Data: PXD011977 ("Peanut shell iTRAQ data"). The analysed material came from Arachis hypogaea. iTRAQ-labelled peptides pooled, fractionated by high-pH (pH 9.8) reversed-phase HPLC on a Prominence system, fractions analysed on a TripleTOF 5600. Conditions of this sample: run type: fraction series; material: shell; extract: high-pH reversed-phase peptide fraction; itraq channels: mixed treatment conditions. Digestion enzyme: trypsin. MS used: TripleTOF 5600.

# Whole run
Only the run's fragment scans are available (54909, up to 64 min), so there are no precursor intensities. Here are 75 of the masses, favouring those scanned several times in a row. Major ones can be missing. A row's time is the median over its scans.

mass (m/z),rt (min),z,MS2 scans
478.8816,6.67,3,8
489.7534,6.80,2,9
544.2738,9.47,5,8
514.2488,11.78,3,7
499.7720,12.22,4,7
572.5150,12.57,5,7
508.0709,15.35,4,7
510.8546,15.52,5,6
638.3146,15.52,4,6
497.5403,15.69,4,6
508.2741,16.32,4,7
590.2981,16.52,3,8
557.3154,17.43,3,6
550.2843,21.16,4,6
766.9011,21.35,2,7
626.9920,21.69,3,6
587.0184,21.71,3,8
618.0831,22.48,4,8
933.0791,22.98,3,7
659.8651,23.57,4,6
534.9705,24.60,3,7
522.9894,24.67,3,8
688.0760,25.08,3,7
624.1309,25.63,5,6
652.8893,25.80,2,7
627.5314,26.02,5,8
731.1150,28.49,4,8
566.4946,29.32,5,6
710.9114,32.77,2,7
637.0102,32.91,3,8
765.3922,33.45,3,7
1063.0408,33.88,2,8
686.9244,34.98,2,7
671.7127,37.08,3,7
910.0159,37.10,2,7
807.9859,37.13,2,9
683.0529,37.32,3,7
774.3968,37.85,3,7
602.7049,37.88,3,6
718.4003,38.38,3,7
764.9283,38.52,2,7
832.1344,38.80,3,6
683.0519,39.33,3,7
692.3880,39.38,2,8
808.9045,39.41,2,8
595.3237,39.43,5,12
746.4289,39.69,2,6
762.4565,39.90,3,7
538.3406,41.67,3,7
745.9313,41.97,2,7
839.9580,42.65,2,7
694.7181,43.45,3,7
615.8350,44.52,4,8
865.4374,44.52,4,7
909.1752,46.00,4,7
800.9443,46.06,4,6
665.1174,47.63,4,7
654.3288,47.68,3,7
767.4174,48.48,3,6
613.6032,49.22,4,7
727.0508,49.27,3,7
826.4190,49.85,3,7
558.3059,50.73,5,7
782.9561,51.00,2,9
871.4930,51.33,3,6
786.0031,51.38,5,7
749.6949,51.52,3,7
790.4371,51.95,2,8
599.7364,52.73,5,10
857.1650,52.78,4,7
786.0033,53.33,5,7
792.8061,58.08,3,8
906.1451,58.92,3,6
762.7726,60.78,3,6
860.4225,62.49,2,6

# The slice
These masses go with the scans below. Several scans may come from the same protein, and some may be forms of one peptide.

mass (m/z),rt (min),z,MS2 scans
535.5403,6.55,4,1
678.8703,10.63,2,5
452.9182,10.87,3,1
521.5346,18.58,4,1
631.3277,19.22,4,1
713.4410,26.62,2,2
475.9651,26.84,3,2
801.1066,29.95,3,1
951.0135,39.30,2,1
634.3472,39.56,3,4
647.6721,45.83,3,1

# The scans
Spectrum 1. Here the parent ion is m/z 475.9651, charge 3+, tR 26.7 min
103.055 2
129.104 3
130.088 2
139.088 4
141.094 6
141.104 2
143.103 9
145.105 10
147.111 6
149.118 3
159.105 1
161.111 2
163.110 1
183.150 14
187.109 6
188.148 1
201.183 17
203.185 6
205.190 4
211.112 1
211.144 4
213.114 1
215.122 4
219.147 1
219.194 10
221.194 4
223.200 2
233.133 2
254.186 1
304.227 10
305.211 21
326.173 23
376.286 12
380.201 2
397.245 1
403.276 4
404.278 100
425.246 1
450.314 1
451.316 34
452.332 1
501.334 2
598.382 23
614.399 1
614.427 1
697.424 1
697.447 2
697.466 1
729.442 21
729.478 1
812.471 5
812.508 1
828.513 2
Rank 1: (itraq8)-VPIDVFK(itraq8) (confidence 99%)
Source protein: Succinate--CoA ligase [ADP-forming] subunit beta, mitochondrial (Ahy_A02g009260, A0A445EGP6)
Explained peaks: internal-PI-CO (183.150) | internal-PI (211.144) | tag ion (305.211) | a1+ (376.286) | b1+ (404.278) | y1+ (451.316) | b2+ (501.334) | y2+ (598.382) | b3+ (614.427) | y3+ (697.447) | b4+ (729.442) | y4+ (812.471) | b5+ (828.513)

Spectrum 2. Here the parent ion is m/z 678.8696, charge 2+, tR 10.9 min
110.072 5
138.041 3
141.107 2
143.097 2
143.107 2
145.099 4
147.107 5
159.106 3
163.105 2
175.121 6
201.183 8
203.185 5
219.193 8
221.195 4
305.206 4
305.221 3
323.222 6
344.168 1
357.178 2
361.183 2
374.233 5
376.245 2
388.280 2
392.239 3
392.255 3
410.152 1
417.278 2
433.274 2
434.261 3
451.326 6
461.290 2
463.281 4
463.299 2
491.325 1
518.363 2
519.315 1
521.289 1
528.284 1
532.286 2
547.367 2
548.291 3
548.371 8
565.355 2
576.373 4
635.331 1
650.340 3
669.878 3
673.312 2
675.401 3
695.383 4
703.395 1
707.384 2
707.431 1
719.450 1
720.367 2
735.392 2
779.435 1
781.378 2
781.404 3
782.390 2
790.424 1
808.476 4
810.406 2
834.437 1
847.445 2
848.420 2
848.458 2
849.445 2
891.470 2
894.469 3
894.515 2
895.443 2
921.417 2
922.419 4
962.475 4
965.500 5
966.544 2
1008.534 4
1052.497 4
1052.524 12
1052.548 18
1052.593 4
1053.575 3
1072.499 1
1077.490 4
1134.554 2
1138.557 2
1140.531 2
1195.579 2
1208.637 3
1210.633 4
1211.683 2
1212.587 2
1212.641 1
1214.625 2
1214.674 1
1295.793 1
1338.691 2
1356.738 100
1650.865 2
Rank 1: (itraq8)-SAIMTTATTR (confidence 90%)
Source protein: non-specific serine/threonine protein kinase (Ahy_B04g073476, A0A444ZQI3)
Explained peaks: y1+ (175.121) | b1+ (392.239) | b2+ (463.281) | a3+ (548.371) | b3+ (576.373) | y6+ (650.340) | precursor-H2O++ (669.878) | y7+ (781.378) | b5-H2O+ (790.424) | b6-H2O+ (891.470) | y8+ (894.469) | y9+ (965.500) | precursor+ (1356.738)

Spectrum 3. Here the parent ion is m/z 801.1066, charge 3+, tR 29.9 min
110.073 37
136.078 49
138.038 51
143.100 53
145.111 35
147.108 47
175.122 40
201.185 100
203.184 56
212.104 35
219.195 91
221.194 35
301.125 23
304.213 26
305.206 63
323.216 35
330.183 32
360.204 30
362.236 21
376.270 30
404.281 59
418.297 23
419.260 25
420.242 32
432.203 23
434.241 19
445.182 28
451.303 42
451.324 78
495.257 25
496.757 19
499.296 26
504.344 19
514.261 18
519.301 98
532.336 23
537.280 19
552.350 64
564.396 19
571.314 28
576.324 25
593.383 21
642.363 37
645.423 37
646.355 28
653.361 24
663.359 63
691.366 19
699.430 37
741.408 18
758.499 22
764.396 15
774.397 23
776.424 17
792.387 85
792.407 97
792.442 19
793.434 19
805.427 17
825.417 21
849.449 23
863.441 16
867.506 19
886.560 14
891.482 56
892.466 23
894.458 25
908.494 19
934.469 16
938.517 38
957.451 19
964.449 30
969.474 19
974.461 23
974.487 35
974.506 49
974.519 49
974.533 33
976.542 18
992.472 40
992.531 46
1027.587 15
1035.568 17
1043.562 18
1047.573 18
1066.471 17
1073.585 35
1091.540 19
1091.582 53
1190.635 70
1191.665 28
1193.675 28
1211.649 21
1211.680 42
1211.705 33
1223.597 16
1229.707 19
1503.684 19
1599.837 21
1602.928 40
Rank 1: (itraq8)-VDGSEVTVVPNSLTFTK(itraq8) (confidence 99%)
Source protein: non-specific serine/threonine protein kinase (Ahy_B04g073476, A0A444ZQI3)
Explained peaks: b1+ (404.281) | y1+ (451.324) | b2+ (519.301) | b3+ (576.324) | b4+ (663.359) | y3+ (699.430) | b5-H2O+ (774.397) | b5+ (792.407) | b6+ (891.482) | b7-H2O+ (974.506) | b7+ (992.531) | b8-H2O+ (1073.585) | b8+ (1091.582) | b9+ (1190.635) | y8-H2O+ (1193.675) | y8+ (1211.705)

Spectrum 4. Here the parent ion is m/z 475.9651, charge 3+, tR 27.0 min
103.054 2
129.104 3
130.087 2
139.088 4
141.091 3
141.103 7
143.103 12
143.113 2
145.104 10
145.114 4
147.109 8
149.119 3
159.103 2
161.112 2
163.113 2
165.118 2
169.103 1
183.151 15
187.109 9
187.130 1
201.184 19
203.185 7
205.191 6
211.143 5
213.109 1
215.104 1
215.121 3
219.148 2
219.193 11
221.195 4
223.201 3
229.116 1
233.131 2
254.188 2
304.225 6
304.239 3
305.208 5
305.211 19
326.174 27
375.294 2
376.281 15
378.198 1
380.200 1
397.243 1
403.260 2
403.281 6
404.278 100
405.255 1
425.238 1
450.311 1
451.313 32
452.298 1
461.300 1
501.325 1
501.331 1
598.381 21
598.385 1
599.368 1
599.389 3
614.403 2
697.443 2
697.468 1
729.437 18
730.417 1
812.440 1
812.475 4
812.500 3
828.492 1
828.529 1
The same precursor as scan 1 and at about the same time. Recurring here: that scan's b1+, b2+, b4+, y1+, y2+, y3+ and y4+.
Rank 1: (itraq8)-VPIDVFK(itraq8) (confidence 99%)
Source protein: Succinate--CoA ligase [ADP-forming] subunit beta, mitochondrial (Ahy_A02g009260, A0A445EGP6)
Explained peaks: tag ion (305.211) | a1+ (376.281) | b1+ (404.278) | internal-PIDV (425.238) | y1+ (451.313) | b2+ (501.331) | y2+ (598.385) | b3+ (614.403) | y3+ (697.443) | b4+ (729.437) | y4+ (812.475) | b5+ (828.492)

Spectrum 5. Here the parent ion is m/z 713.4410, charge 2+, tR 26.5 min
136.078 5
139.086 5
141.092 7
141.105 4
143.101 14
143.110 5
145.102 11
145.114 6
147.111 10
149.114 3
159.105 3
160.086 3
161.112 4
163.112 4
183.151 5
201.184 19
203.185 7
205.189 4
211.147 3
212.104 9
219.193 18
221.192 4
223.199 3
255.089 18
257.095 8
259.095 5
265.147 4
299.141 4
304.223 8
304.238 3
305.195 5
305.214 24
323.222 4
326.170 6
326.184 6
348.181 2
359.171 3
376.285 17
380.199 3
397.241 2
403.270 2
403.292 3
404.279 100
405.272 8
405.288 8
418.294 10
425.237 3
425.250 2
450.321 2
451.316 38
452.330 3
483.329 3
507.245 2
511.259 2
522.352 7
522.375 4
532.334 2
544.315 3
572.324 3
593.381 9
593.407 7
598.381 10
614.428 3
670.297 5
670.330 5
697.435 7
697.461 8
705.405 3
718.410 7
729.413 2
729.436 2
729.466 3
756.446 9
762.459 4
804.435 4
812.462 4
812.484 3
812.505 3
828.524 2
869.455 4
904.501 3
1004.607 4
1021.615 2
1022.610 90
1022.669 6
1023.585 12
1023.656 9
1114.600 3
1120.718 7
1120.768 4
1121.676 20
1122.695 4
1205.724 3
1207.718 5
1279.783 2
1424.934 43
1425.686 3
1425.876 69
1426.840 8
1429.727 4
The same neutral mass as scan 1, at another charge and at about the same time. Recurring here: scan 1's b1+, b3+, b4+, b5+, y1+, y2+, y3+ and y4+.
Rank 1: (itraq8)-VPIDVFK(itraq8) (confidence 85%)
Source protein: Succinate--CoA ligase [ADP-forming] subunit beta, mitochondrial (Ahy_A02g009260, A0A445EGP6)
Explained peaks: tag ion (305.214) | internal-PID (326.170) | a1+ (376.285) | b1+ (404.279) | internal-PIDV (425.237) | y1+ (451.316) | b2-H2O+ (483.329) | y2+ (598.381) | b3+ (614.428) | y3+ (697.461) | b4+ (729.436) | y4+ (812.484) | b5+ (828.524) | y6-H2O+ (1004.607) | y6+ (1022.610)

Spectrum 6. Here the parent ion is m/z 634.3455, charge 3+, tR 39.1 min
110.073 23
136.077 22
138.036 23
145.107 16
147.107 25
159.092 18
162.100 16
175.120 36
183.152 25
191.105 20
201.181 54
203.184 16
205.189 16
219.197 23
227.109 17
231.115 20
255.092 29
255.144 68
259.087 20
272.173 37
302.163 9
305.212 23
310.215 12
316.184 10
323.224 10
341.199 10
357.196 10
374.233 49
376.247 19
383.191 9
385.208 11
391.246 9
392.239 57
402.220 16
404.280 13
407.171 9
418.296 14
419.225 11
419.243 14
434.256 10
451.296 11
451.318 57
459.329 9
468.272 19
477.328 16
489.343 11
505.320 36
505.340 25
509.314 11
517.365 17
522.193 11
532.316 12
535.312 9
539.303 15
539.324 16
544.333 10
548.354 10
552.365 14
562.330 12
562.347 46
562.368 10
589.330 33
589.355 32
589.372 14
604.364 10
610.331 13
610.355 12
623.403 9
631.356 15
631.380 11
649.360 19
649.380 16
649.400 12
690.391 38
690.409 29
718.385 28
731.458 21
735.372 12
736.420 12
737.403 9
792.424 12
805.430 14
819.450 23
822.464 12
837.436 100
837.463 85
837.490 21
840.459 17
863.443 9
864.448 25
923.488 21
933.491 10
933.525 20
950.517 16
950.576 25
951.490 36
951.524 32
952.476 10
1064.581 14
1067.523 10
Rank 1: (itraq8)-SLGSSSQIFTGIFPR (confidence 99%)
Source protein: Alpha-mannosidase (Ahy_A06g029472, A0A445CTG4)
Explained peaks: y1+ (175.120) | y2-NH3+ (255.144) | y2+ (272.173) | tag ion (305.212) | b1+ (392.239) | y3-NH3+ (402.220) | internal-IFTG (419.225) | y3+ (419.243) | a2+ (477.328) | b2+ (505.320) | y4+ (532.316) | b3-H2O+ (544.333) | b3+ (562.347) | y5+ (589.355) | b4-H2O+ (631.380) | b4+ (649.380) | y6+ (690.391) | b5+ (736.420) | b6-H2O+ (805.430) | y7-H2O+ (819.450) | y7+ (837.463) | b7-H2O+ (933.491) | y8-NH3+ (933.525) | b7+ (951.490) | b8+ (1064.581)

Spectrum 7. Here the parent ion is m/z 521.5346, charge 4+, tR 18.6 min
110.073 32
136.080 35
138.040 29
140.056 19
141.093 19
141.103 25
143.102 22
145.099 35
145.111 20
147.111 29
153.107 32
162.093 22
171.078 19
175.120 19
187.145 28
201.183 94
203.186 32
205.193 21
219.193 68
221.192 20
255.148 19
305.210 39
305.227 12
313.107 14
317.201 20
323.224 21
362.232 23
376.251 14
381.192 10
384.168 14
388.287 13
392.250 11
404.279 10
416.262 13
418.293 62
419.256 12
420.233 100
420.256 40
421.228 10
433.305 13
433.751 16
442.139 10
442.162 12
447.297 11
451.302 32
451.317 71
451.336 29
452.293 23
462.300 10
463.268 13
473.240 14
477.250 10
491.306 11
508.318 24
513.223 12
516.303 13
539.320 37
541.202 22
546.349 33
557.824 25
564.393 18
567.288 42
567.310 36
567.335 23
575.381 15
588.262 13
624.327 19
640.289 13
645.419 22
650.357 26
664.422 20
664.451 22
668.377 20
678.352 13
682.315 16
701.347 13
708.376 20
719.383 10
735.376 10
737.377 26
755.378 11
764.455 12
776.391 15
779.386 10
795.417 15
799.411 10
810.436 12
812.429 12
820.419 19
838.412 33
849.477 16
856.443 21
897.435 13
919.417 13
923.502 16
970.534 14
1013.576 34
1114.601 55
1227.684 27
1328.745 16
Rank 1: (itraq8)-DFTSTITFSDGRK(itraq8) (confidence 99%)
Source protein: non-specific serine/threonine protein kinase (Ahy_B04g073476, A0A444ZQI3)
Explained peaks: tag ion (305.210) | a1+ (392.250) | b1+ (420.233) | y1-H2O+ (433.305) | y5++ (433.751) | y1+ (451.317) | a2+ (539.320) | b2+ (567.310) | b3-H2O+ (650.357) | y3+ (664.451) | b4-H2O+ (737.377) | b4+ (755.378) | b5-H2O+ (838.412) | y5-NH3+ (849.477) | b5+ (856.443) | y6+ (1013.576) | y7+ (1114.601) | y8+ (1227.684) | y9+ (1328.745)

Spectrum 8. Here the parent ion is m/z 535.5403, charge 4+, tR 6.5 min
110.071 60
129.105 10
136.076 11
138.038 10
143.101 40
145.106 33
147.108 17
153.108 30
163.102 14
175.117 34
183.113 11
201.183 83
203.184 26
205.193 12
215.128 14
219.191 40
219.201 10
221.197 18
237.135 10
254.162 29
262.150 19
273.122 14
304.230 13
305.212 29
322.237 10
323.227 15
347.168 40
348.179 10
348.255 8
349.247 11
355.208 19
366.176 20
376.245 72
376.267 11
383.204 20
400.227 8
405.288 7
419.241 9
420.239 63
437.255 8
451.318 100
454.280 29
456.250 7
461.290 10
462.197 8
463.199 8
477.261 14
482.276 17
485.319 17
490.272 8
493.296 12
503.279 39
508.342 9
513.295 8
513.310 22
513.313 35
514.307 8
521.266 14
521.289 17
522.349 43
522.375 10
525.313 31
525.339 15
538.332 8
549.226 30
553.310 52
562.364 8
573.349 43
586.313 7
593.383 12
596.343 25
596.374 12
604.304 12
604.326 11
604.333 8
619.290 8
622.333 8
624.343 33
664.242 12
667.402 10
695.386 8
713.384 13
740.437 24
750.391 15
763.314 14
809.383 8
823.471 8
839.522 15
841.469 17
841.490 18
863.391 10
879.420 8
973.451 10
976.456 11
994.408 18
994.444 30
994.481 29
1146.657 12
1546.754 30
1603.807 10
Rank 1: (itraq8)-DTTQEDPREVAAAK(itraq8) (confidence 99%)
Source protein: Succinate--CoA ligase [ADP-forming] subunit beta, mitochondrial (Ahy_A02g009260, A0A445EGP6)
Explained peaks: tag ion (305.212) | internal-PRE (383.204) | b1+ (420.239) | y1+ (451.318) | a2+ (493.296) | b2-H2O+ (503.279) | b2+ (521.289) | y2+ (522.349) | internal-PREVA (553.310) | y8++ (573.349) | y3+ (593.383) | b3-H2O+ (604.326) | b3+ (622.333) | internal-PREVAA (624.343) | y10++ (695.386) | b4+ (750.391) | b5+ (879.420) | b6-H2O+ (976.456) | b6+ (994.481) | b11+ (1546.754)

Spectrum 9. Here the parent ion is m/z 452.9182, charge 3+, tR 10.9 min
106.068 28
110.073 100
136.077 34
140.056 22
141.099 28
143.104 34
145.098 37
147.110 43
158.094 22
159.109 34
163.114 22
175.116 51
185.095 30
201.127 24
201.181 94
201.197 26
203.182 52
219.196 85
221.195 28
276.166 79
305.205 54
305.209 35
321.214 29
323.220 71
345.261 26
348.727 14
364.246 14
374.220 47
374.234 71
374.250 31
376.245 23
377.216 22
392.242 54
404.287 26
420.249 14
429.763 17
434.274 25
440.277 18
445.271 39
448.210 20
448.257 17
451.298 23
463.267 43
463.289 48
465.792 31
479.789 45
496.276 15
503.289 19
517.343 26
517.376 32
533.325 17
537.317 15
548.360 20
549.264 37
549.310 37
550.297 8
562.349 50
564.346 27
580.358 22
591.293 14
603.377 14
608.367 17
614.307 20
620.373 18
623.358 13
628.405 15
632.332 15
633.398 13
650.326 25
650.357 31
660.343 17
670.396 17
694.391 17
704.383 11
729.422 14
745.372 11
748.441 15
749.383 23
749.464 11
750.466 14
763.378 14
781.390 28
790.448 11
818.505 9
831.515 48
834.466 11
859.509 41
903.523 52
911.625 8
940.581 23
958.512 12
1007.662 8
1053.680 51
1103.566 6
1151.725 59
The same neutral mass as scan 2, at another charge and at about the same time. Shared peaks include scan 2's b1+, b2+, y1+ and y7+.
Rank 1: (itraq8)-SAIMTTATTR (confidence 99%)
Source protein: non-specific serine/threonine protein kinase (Ahy_B04g073476, A0A444ZQI3)
Explained peaks: y1-NH3+ (158.094) | y1+ (175.116) | y2+ (276.166) | a1+ (364.246) | y3+ (377.216) | b1+ (392.242) | b2-H2O+ (445.271) | y4+ (448.257) | b2+ (463.289) | a3+ (548.360) | y6-H2O+ (632.332) | y6+ (650.357) | y7-H2O+ (763.378) | y7+ (781.390) | b5-H2O+ (790.448)

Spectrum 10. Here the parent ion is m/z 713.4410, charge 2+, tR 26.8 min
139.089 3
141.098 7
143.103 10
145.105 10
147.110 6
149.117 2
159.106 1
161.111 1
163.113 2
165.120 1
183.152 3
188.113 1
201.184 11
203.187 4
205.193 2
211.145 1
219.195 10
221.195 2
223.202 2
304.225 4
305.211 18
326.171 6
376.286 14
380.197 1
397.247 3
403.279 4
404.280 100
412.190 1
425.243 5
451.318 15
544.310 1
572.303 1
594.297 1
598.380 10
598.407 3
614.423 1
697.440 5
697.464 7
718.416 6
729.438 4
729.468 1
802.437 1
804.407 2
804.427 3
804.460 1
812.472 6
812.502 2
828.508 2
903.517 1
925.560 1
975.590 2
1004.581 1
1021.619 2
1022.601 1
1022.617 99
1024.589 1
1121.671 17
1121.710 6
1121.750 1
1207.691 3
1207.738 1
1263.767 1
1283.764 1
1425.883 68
The same precursor as scan 5 and at about the same time. Shared peaks include scan 5's b3+, b4+, b5+, y1+, y2+, y3+, y4+ and y6+.
Rank 1: (itraq8)-VPIDVFK(itraq8) (confidence 98%)
Source protein: Succinate--CoA ligase [ADP-forming] subunit beta, mitochondrial (Ahy_A02g009260, A0A445EGP6)
Explained peaks: internal-PI (211.145) | tag ion (305.211) | internal-PID (326.171) | a1+ (376.286) | b1+ (404.280) | y1+ (451.318) | internal-PIDVF (572.303) | y2+ (598.380) | b3+ (614.423) | y3+ (697.464) | b4+ (729.438) | y4+ (812.472) | b5+ (828.508) | y5+ (925.560) | b6+ (975.590) | y6+ (1022.617) | precursor+ (1425.883)

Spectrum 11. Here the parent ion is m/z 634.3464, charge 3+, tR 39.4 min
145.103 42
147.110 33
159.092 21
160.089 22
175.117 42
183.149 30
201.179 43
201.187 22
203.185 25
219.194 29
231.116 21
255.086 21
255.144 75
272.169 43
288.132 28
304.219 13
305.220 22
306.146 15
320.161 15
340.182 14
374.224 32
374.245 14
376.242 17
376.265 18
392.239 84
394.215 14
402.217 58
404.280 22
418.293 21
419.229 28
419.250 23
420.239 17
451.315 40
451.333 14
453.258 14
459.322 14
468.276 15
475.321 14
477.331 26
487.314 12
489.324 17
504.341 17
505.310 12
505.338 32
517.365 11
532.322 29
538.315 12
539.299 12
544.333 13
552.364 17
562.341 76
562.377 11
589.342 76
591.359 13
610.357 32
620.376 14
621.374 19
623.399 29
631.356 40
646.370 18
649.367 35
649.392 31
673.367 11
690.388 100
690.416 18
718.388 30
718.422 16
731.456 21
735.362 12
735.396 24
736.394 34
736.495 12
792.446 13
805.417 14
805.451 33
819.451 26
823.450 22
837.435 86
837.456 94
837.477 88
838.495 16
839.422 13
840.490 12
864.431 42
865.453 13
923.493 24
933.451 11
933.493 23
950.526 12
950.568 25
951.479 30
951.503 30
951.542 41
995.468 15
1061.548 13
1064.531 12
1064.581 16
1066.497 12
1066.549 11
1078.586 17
The same precursor as scan 6 and at about the same time. Recurring here: scan 6's b7+, b8+, y1+, y2+, y4+, y5+, y6+ and y7+.
Rank 1: (itraq8)-SLGSSSQIFTGIFPR (confidence 99%)
Source protein: Alpha-mannosidase (Ahy_A06g029472, A0A445CTG4)
Explained peaks: y1+ (175.117) | y2-NH3+ (255.144) | y2+ (272.169) | b1+ (392.239) | y3-NH3+ (402.217) | y7++ (419.229) | a2+ (477.331) | b2-H2O+ (487.314) | b2+ (505.338) | y4+ (532.322) | b3-H2O+ (544.333) | b3+ (562.341) | y5+ (589.342) | b4-H2O+ (631.356) | b4+ (649.392) | y6-NH3+ (673.367) | y6+ (690.388) | b5-H2O+ (718.388) | b6-H2O+ (805.451) | y7-H2O+ (819.451) | b6+ (823.450) | y7+ (837.456) | b7-H2O+ (933.493) | y8+ (950.526) | b7+ (951.503) | b8+ (1064.581) | y9+ (1078.586)

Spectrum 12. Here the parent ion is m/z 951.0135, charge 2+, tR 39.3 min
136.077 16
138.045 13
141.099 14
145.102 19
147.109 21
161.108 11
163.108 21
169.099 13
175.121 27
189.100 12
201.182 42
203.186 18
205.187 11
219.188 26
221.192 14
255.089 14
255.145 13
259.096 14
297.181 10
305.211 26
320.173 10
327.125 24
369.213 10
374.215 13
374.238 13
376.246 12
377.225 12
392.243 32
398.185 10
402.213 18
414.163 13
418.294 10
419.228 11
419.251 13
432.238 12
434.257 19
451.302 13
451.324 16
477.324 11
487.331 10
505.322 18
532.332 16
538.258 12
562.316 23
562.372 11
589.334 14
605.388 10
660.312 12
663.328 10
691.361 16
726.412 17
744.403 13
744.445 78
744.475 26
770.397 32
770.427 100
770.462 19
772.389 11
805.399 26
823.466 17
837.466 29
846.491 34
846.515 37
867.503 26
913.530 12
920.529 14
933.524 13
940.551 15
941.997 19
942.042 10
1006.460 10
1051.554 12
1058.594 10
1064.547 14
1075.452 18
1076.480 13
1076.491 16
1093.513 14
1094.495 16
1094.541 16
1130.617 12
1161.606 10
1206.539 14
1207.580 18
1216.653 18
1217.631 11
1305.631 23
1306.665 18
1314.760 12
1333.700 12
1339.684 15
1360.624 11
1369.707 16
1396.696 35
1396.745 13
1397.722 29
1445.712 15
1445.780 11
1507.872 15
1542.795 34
The same neutral mass as scan 6, at another charge and at about the same time. Recurring here: that scan's b1+, b2+, y1+ and y7+.
Rank 1: (itraq8)-SLGSSSQIFTGIFPR (confidence 90%)
Source protein: Alpha-mannosidase (Ahy_A06g029472, A0A445CTG4)
Explained peaks: y1+ (175.121) | y2-NH3+ (255.145) | tag ion (305.211) | b1+ (392.243) | y3-NH3+ (402.213) | y7++ (419.228) | a2+ (477.324) | b2+ (505.322) | y4+ (532.332) | y5+ (589.334) | y7+ (837.466) | y8-NH3+ (933.524) | precursor-H2O++ (941.997) | y12+ (1339.684) | b11+ (1369.707) | y13+ (1396.745)

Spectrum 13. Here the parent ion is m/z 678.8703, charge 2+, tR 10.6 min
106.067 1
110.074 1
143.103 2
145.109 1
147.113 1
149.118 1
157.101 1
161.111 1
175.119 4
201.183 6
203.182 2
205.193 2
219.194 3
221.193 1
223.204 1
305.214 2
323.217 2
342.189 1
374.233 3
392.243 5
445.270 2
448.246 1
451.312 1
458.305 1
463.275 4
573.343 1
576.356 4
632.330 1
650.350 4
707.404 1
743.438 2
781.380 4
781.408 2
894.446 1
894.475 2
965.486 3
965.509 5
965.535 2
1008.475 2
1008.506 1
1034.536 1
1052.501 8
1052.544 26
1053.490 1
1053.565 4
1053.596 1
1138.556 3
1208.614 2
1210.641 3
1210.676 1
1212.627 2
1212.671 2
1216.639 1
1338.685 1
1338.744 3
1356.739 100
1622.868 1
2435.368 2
Same precursor as scan 2 and at about the same time. Shared peaks include that scan's b1+, b2+, y1+, y6+, y7+, y8+ and y9+.
Rank 1: (itraq8)-SAIMTTATTR (confidence 90%)
Source protein: non-specific serine/threonine protein kinase (Ahy_B04g073476, A0A444ZQI3)
Explained peaks: y1+ (175.119) | b1+ (392.243) | b2-H2O+ (445.270) | y4+ (448.246) | b2+ (463.275) | b3+ (576.356) | y6-H2O+ (632.330) | y6+ (650.350) | b4+ (707.404) | y7+ (781.380) | y8+ (894.475) | y9+ (965.509) | precursor+ (1356.739)

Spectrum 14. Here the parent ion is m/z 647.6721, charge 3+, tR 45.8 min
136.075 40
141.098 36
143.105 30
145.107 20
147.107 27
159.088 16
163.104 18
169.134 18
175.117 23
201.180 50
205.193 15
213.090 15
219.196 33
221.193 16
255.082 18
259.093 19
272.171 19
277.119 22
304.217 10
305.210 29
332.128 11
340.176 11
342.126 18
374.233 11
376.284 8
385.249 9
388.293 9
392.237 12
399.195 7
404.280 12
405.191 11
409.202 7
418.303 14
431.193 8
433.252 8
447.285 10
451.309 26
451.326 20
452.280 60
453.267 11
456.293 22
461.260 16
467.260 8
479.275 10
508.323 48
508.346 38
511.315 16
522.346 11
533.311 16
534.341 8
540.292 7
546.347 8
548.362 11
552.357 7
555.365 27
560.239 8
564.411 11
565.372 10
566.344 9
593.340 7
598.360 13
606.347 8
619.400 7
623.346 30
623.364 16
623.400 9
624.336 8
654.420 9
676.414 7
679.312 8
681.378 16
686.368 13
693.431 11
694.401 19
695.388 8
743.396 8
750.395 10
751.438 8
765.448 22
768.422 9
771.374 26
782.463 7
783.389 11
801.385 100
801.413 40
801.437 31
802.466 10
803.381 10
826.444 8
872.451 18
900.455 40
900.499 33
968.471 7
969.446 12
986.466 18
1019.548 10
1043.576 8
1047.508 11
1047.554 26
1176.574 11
Rank 1: (itraq8)-FFSDVFEAAN(deam)GK(itraq8) (confidence 99%)
Source protein: non-specific serine/threonine protein kinase (Ahy_B04g073476, A0A444ZQI3)
Explained peaks: y1+ (451.326) | b1+ (452.280) | y2+ (508.346) | y3-NH3+ (606.347) | y3+ (623.364) | b3+ (686.368) | y4+ (694.401) | y5+ (765.448) | b4-H2O+ (783.389) | b4+ (801.413) | a6+ (1019.548) | b6+ (1047.554) | b7+ (1176.574)

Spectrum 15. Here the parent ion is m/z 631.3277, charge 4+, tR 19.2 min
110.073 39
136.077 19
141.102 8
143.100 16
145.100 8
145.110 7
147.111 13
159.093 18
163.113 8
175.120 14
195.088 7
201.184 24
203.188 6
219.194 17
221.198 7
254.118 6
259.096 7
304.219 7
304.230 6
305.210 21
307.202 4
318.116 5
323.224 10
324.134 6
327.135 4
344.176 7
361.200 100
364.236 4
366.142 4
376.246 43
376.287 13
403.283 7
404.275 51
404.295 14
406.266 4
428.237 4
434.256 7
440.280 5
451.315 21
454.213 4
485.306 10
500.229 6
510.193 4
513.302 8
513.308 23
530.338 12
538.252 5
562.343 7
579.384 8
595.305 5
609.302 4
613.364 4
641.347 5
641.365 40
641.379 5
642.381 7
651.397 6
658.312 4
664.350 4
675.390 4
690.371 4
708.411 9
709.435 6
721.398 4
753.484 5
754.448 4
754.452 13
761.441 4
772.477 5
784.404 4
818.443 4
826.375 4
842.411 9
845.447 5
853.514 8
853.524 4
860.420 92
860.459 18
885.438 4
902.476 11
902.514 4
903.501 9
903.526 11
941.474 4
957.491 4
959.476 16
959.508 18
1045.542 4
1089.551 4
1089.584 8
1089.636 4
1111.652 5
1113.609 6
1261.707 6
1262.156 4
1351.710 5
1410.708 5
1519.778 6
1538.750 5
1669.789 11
Rank 1: (itraq8)-AHQLVMEGYTWGHEQK(itraq8) (confidence 99%)
Source protein: Serine/threonine-protein phosphatase (Ahy_B03g068808, A0A445AAU9)
Explained peaks: immonium H (110.073) | immonium Y (136.077) | immonium W (159.093) | tag ion (305.210) | b1+ (376.246) | y1+ (451.315) | a2+ (485.306) | b2+ (513.308) | y2-NH3+ (562.343) | y2+ (579.384) | a3+ (613.364) | b3+ (641.365) | y3+ (708.411) | b4+ (754.452) | b5+ (853.524) | y5+ (902.514) | y13++ (941.474) | b7+ (1113.609) | y10+ (1538.750) | y11+ (1669.789)

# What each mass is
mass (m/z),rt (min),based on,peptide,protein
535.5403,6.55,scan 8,(itraq8)-DTTQEDPREVAAAK(itraq8),"Succinate--CoA ligase [ADP-forming] subunit beta, mitochondrial (A0A445EGP6)"
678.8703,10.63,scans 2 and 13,(itraq8)-SAIMTTATTR,non-specific serine/threonine protein kinase (A0A444ZQI3)
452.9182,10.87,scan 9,(itraq8)-SAIMTTATTR,non-specific serine/threonine protein kinase (A0A444ZQI3)
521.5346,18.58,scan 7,(itraq8)-DFTSTITFSDGRK(itraq8),non-specific serine/threonine protein kinase (A0A444ZQI3)
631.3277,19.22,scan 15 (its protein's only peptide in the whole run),(itraq8)-AHQLVMEGYTWGHEQK(itraq8),Serine/threonine-protein phosphatase (A0A445AAU9) (rests on one peptide)
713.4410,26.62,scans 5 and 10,(itraq8)-VPIDVFK(itraq8),"Succinate--CoA ligase [ADP-forming] subunit beta, mitochondrial (A0A445EGP6)"
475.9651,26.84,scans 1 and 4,(itraq8)-VPIDVFK(itraq8),"Succinate--CoA ligase [ADP-forming] subunit beta, mitochondrial (A0A445EGP6)"
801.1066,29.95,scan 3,(itraq8)-VDGSEVTVVPNSLTFTK(itraq8),non-specific serine/threonine protein kinase (A0A444ZQI3)
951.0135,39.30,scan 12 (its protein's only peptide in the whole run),(itraq8)-SLGSSSQIFTGIFPR,Alpha-mannosidase (A0A445CTG4) (rests on one peptide)
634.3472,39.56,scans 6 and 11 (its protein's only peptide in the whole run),(itraq8)-SLGSSSQIFTGIFPR,Alpha-mannosidase (A0A445CTG4) (rests on one peptide)
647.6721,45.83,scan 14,(itraq8)-FFSDVFEAAN(deam)GK(itraq8),non-specific serine/threonine protein kinase (A0A444ZQI3)

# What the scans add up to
- Scans 1, 4, 5, 8 and 10: 2 peptides of Succinate--CoA ligase [ADP-forming] subunit beta, mitochondrial (Ahy_A02g009260, A0A445EGP6). These scans cover residues 182-188 and 269-282 of its 421 residues.
- Scans 2, 3, 7, 9, 13 and 14: 4 peptides of non-specific serine/threonine protein kinase (Ahy_B04g073476, A0A444ZQI3). These scans cover residues 1169-1180, 1330-1342, 1587-1596 and 1711-1727 of its 1773 residues.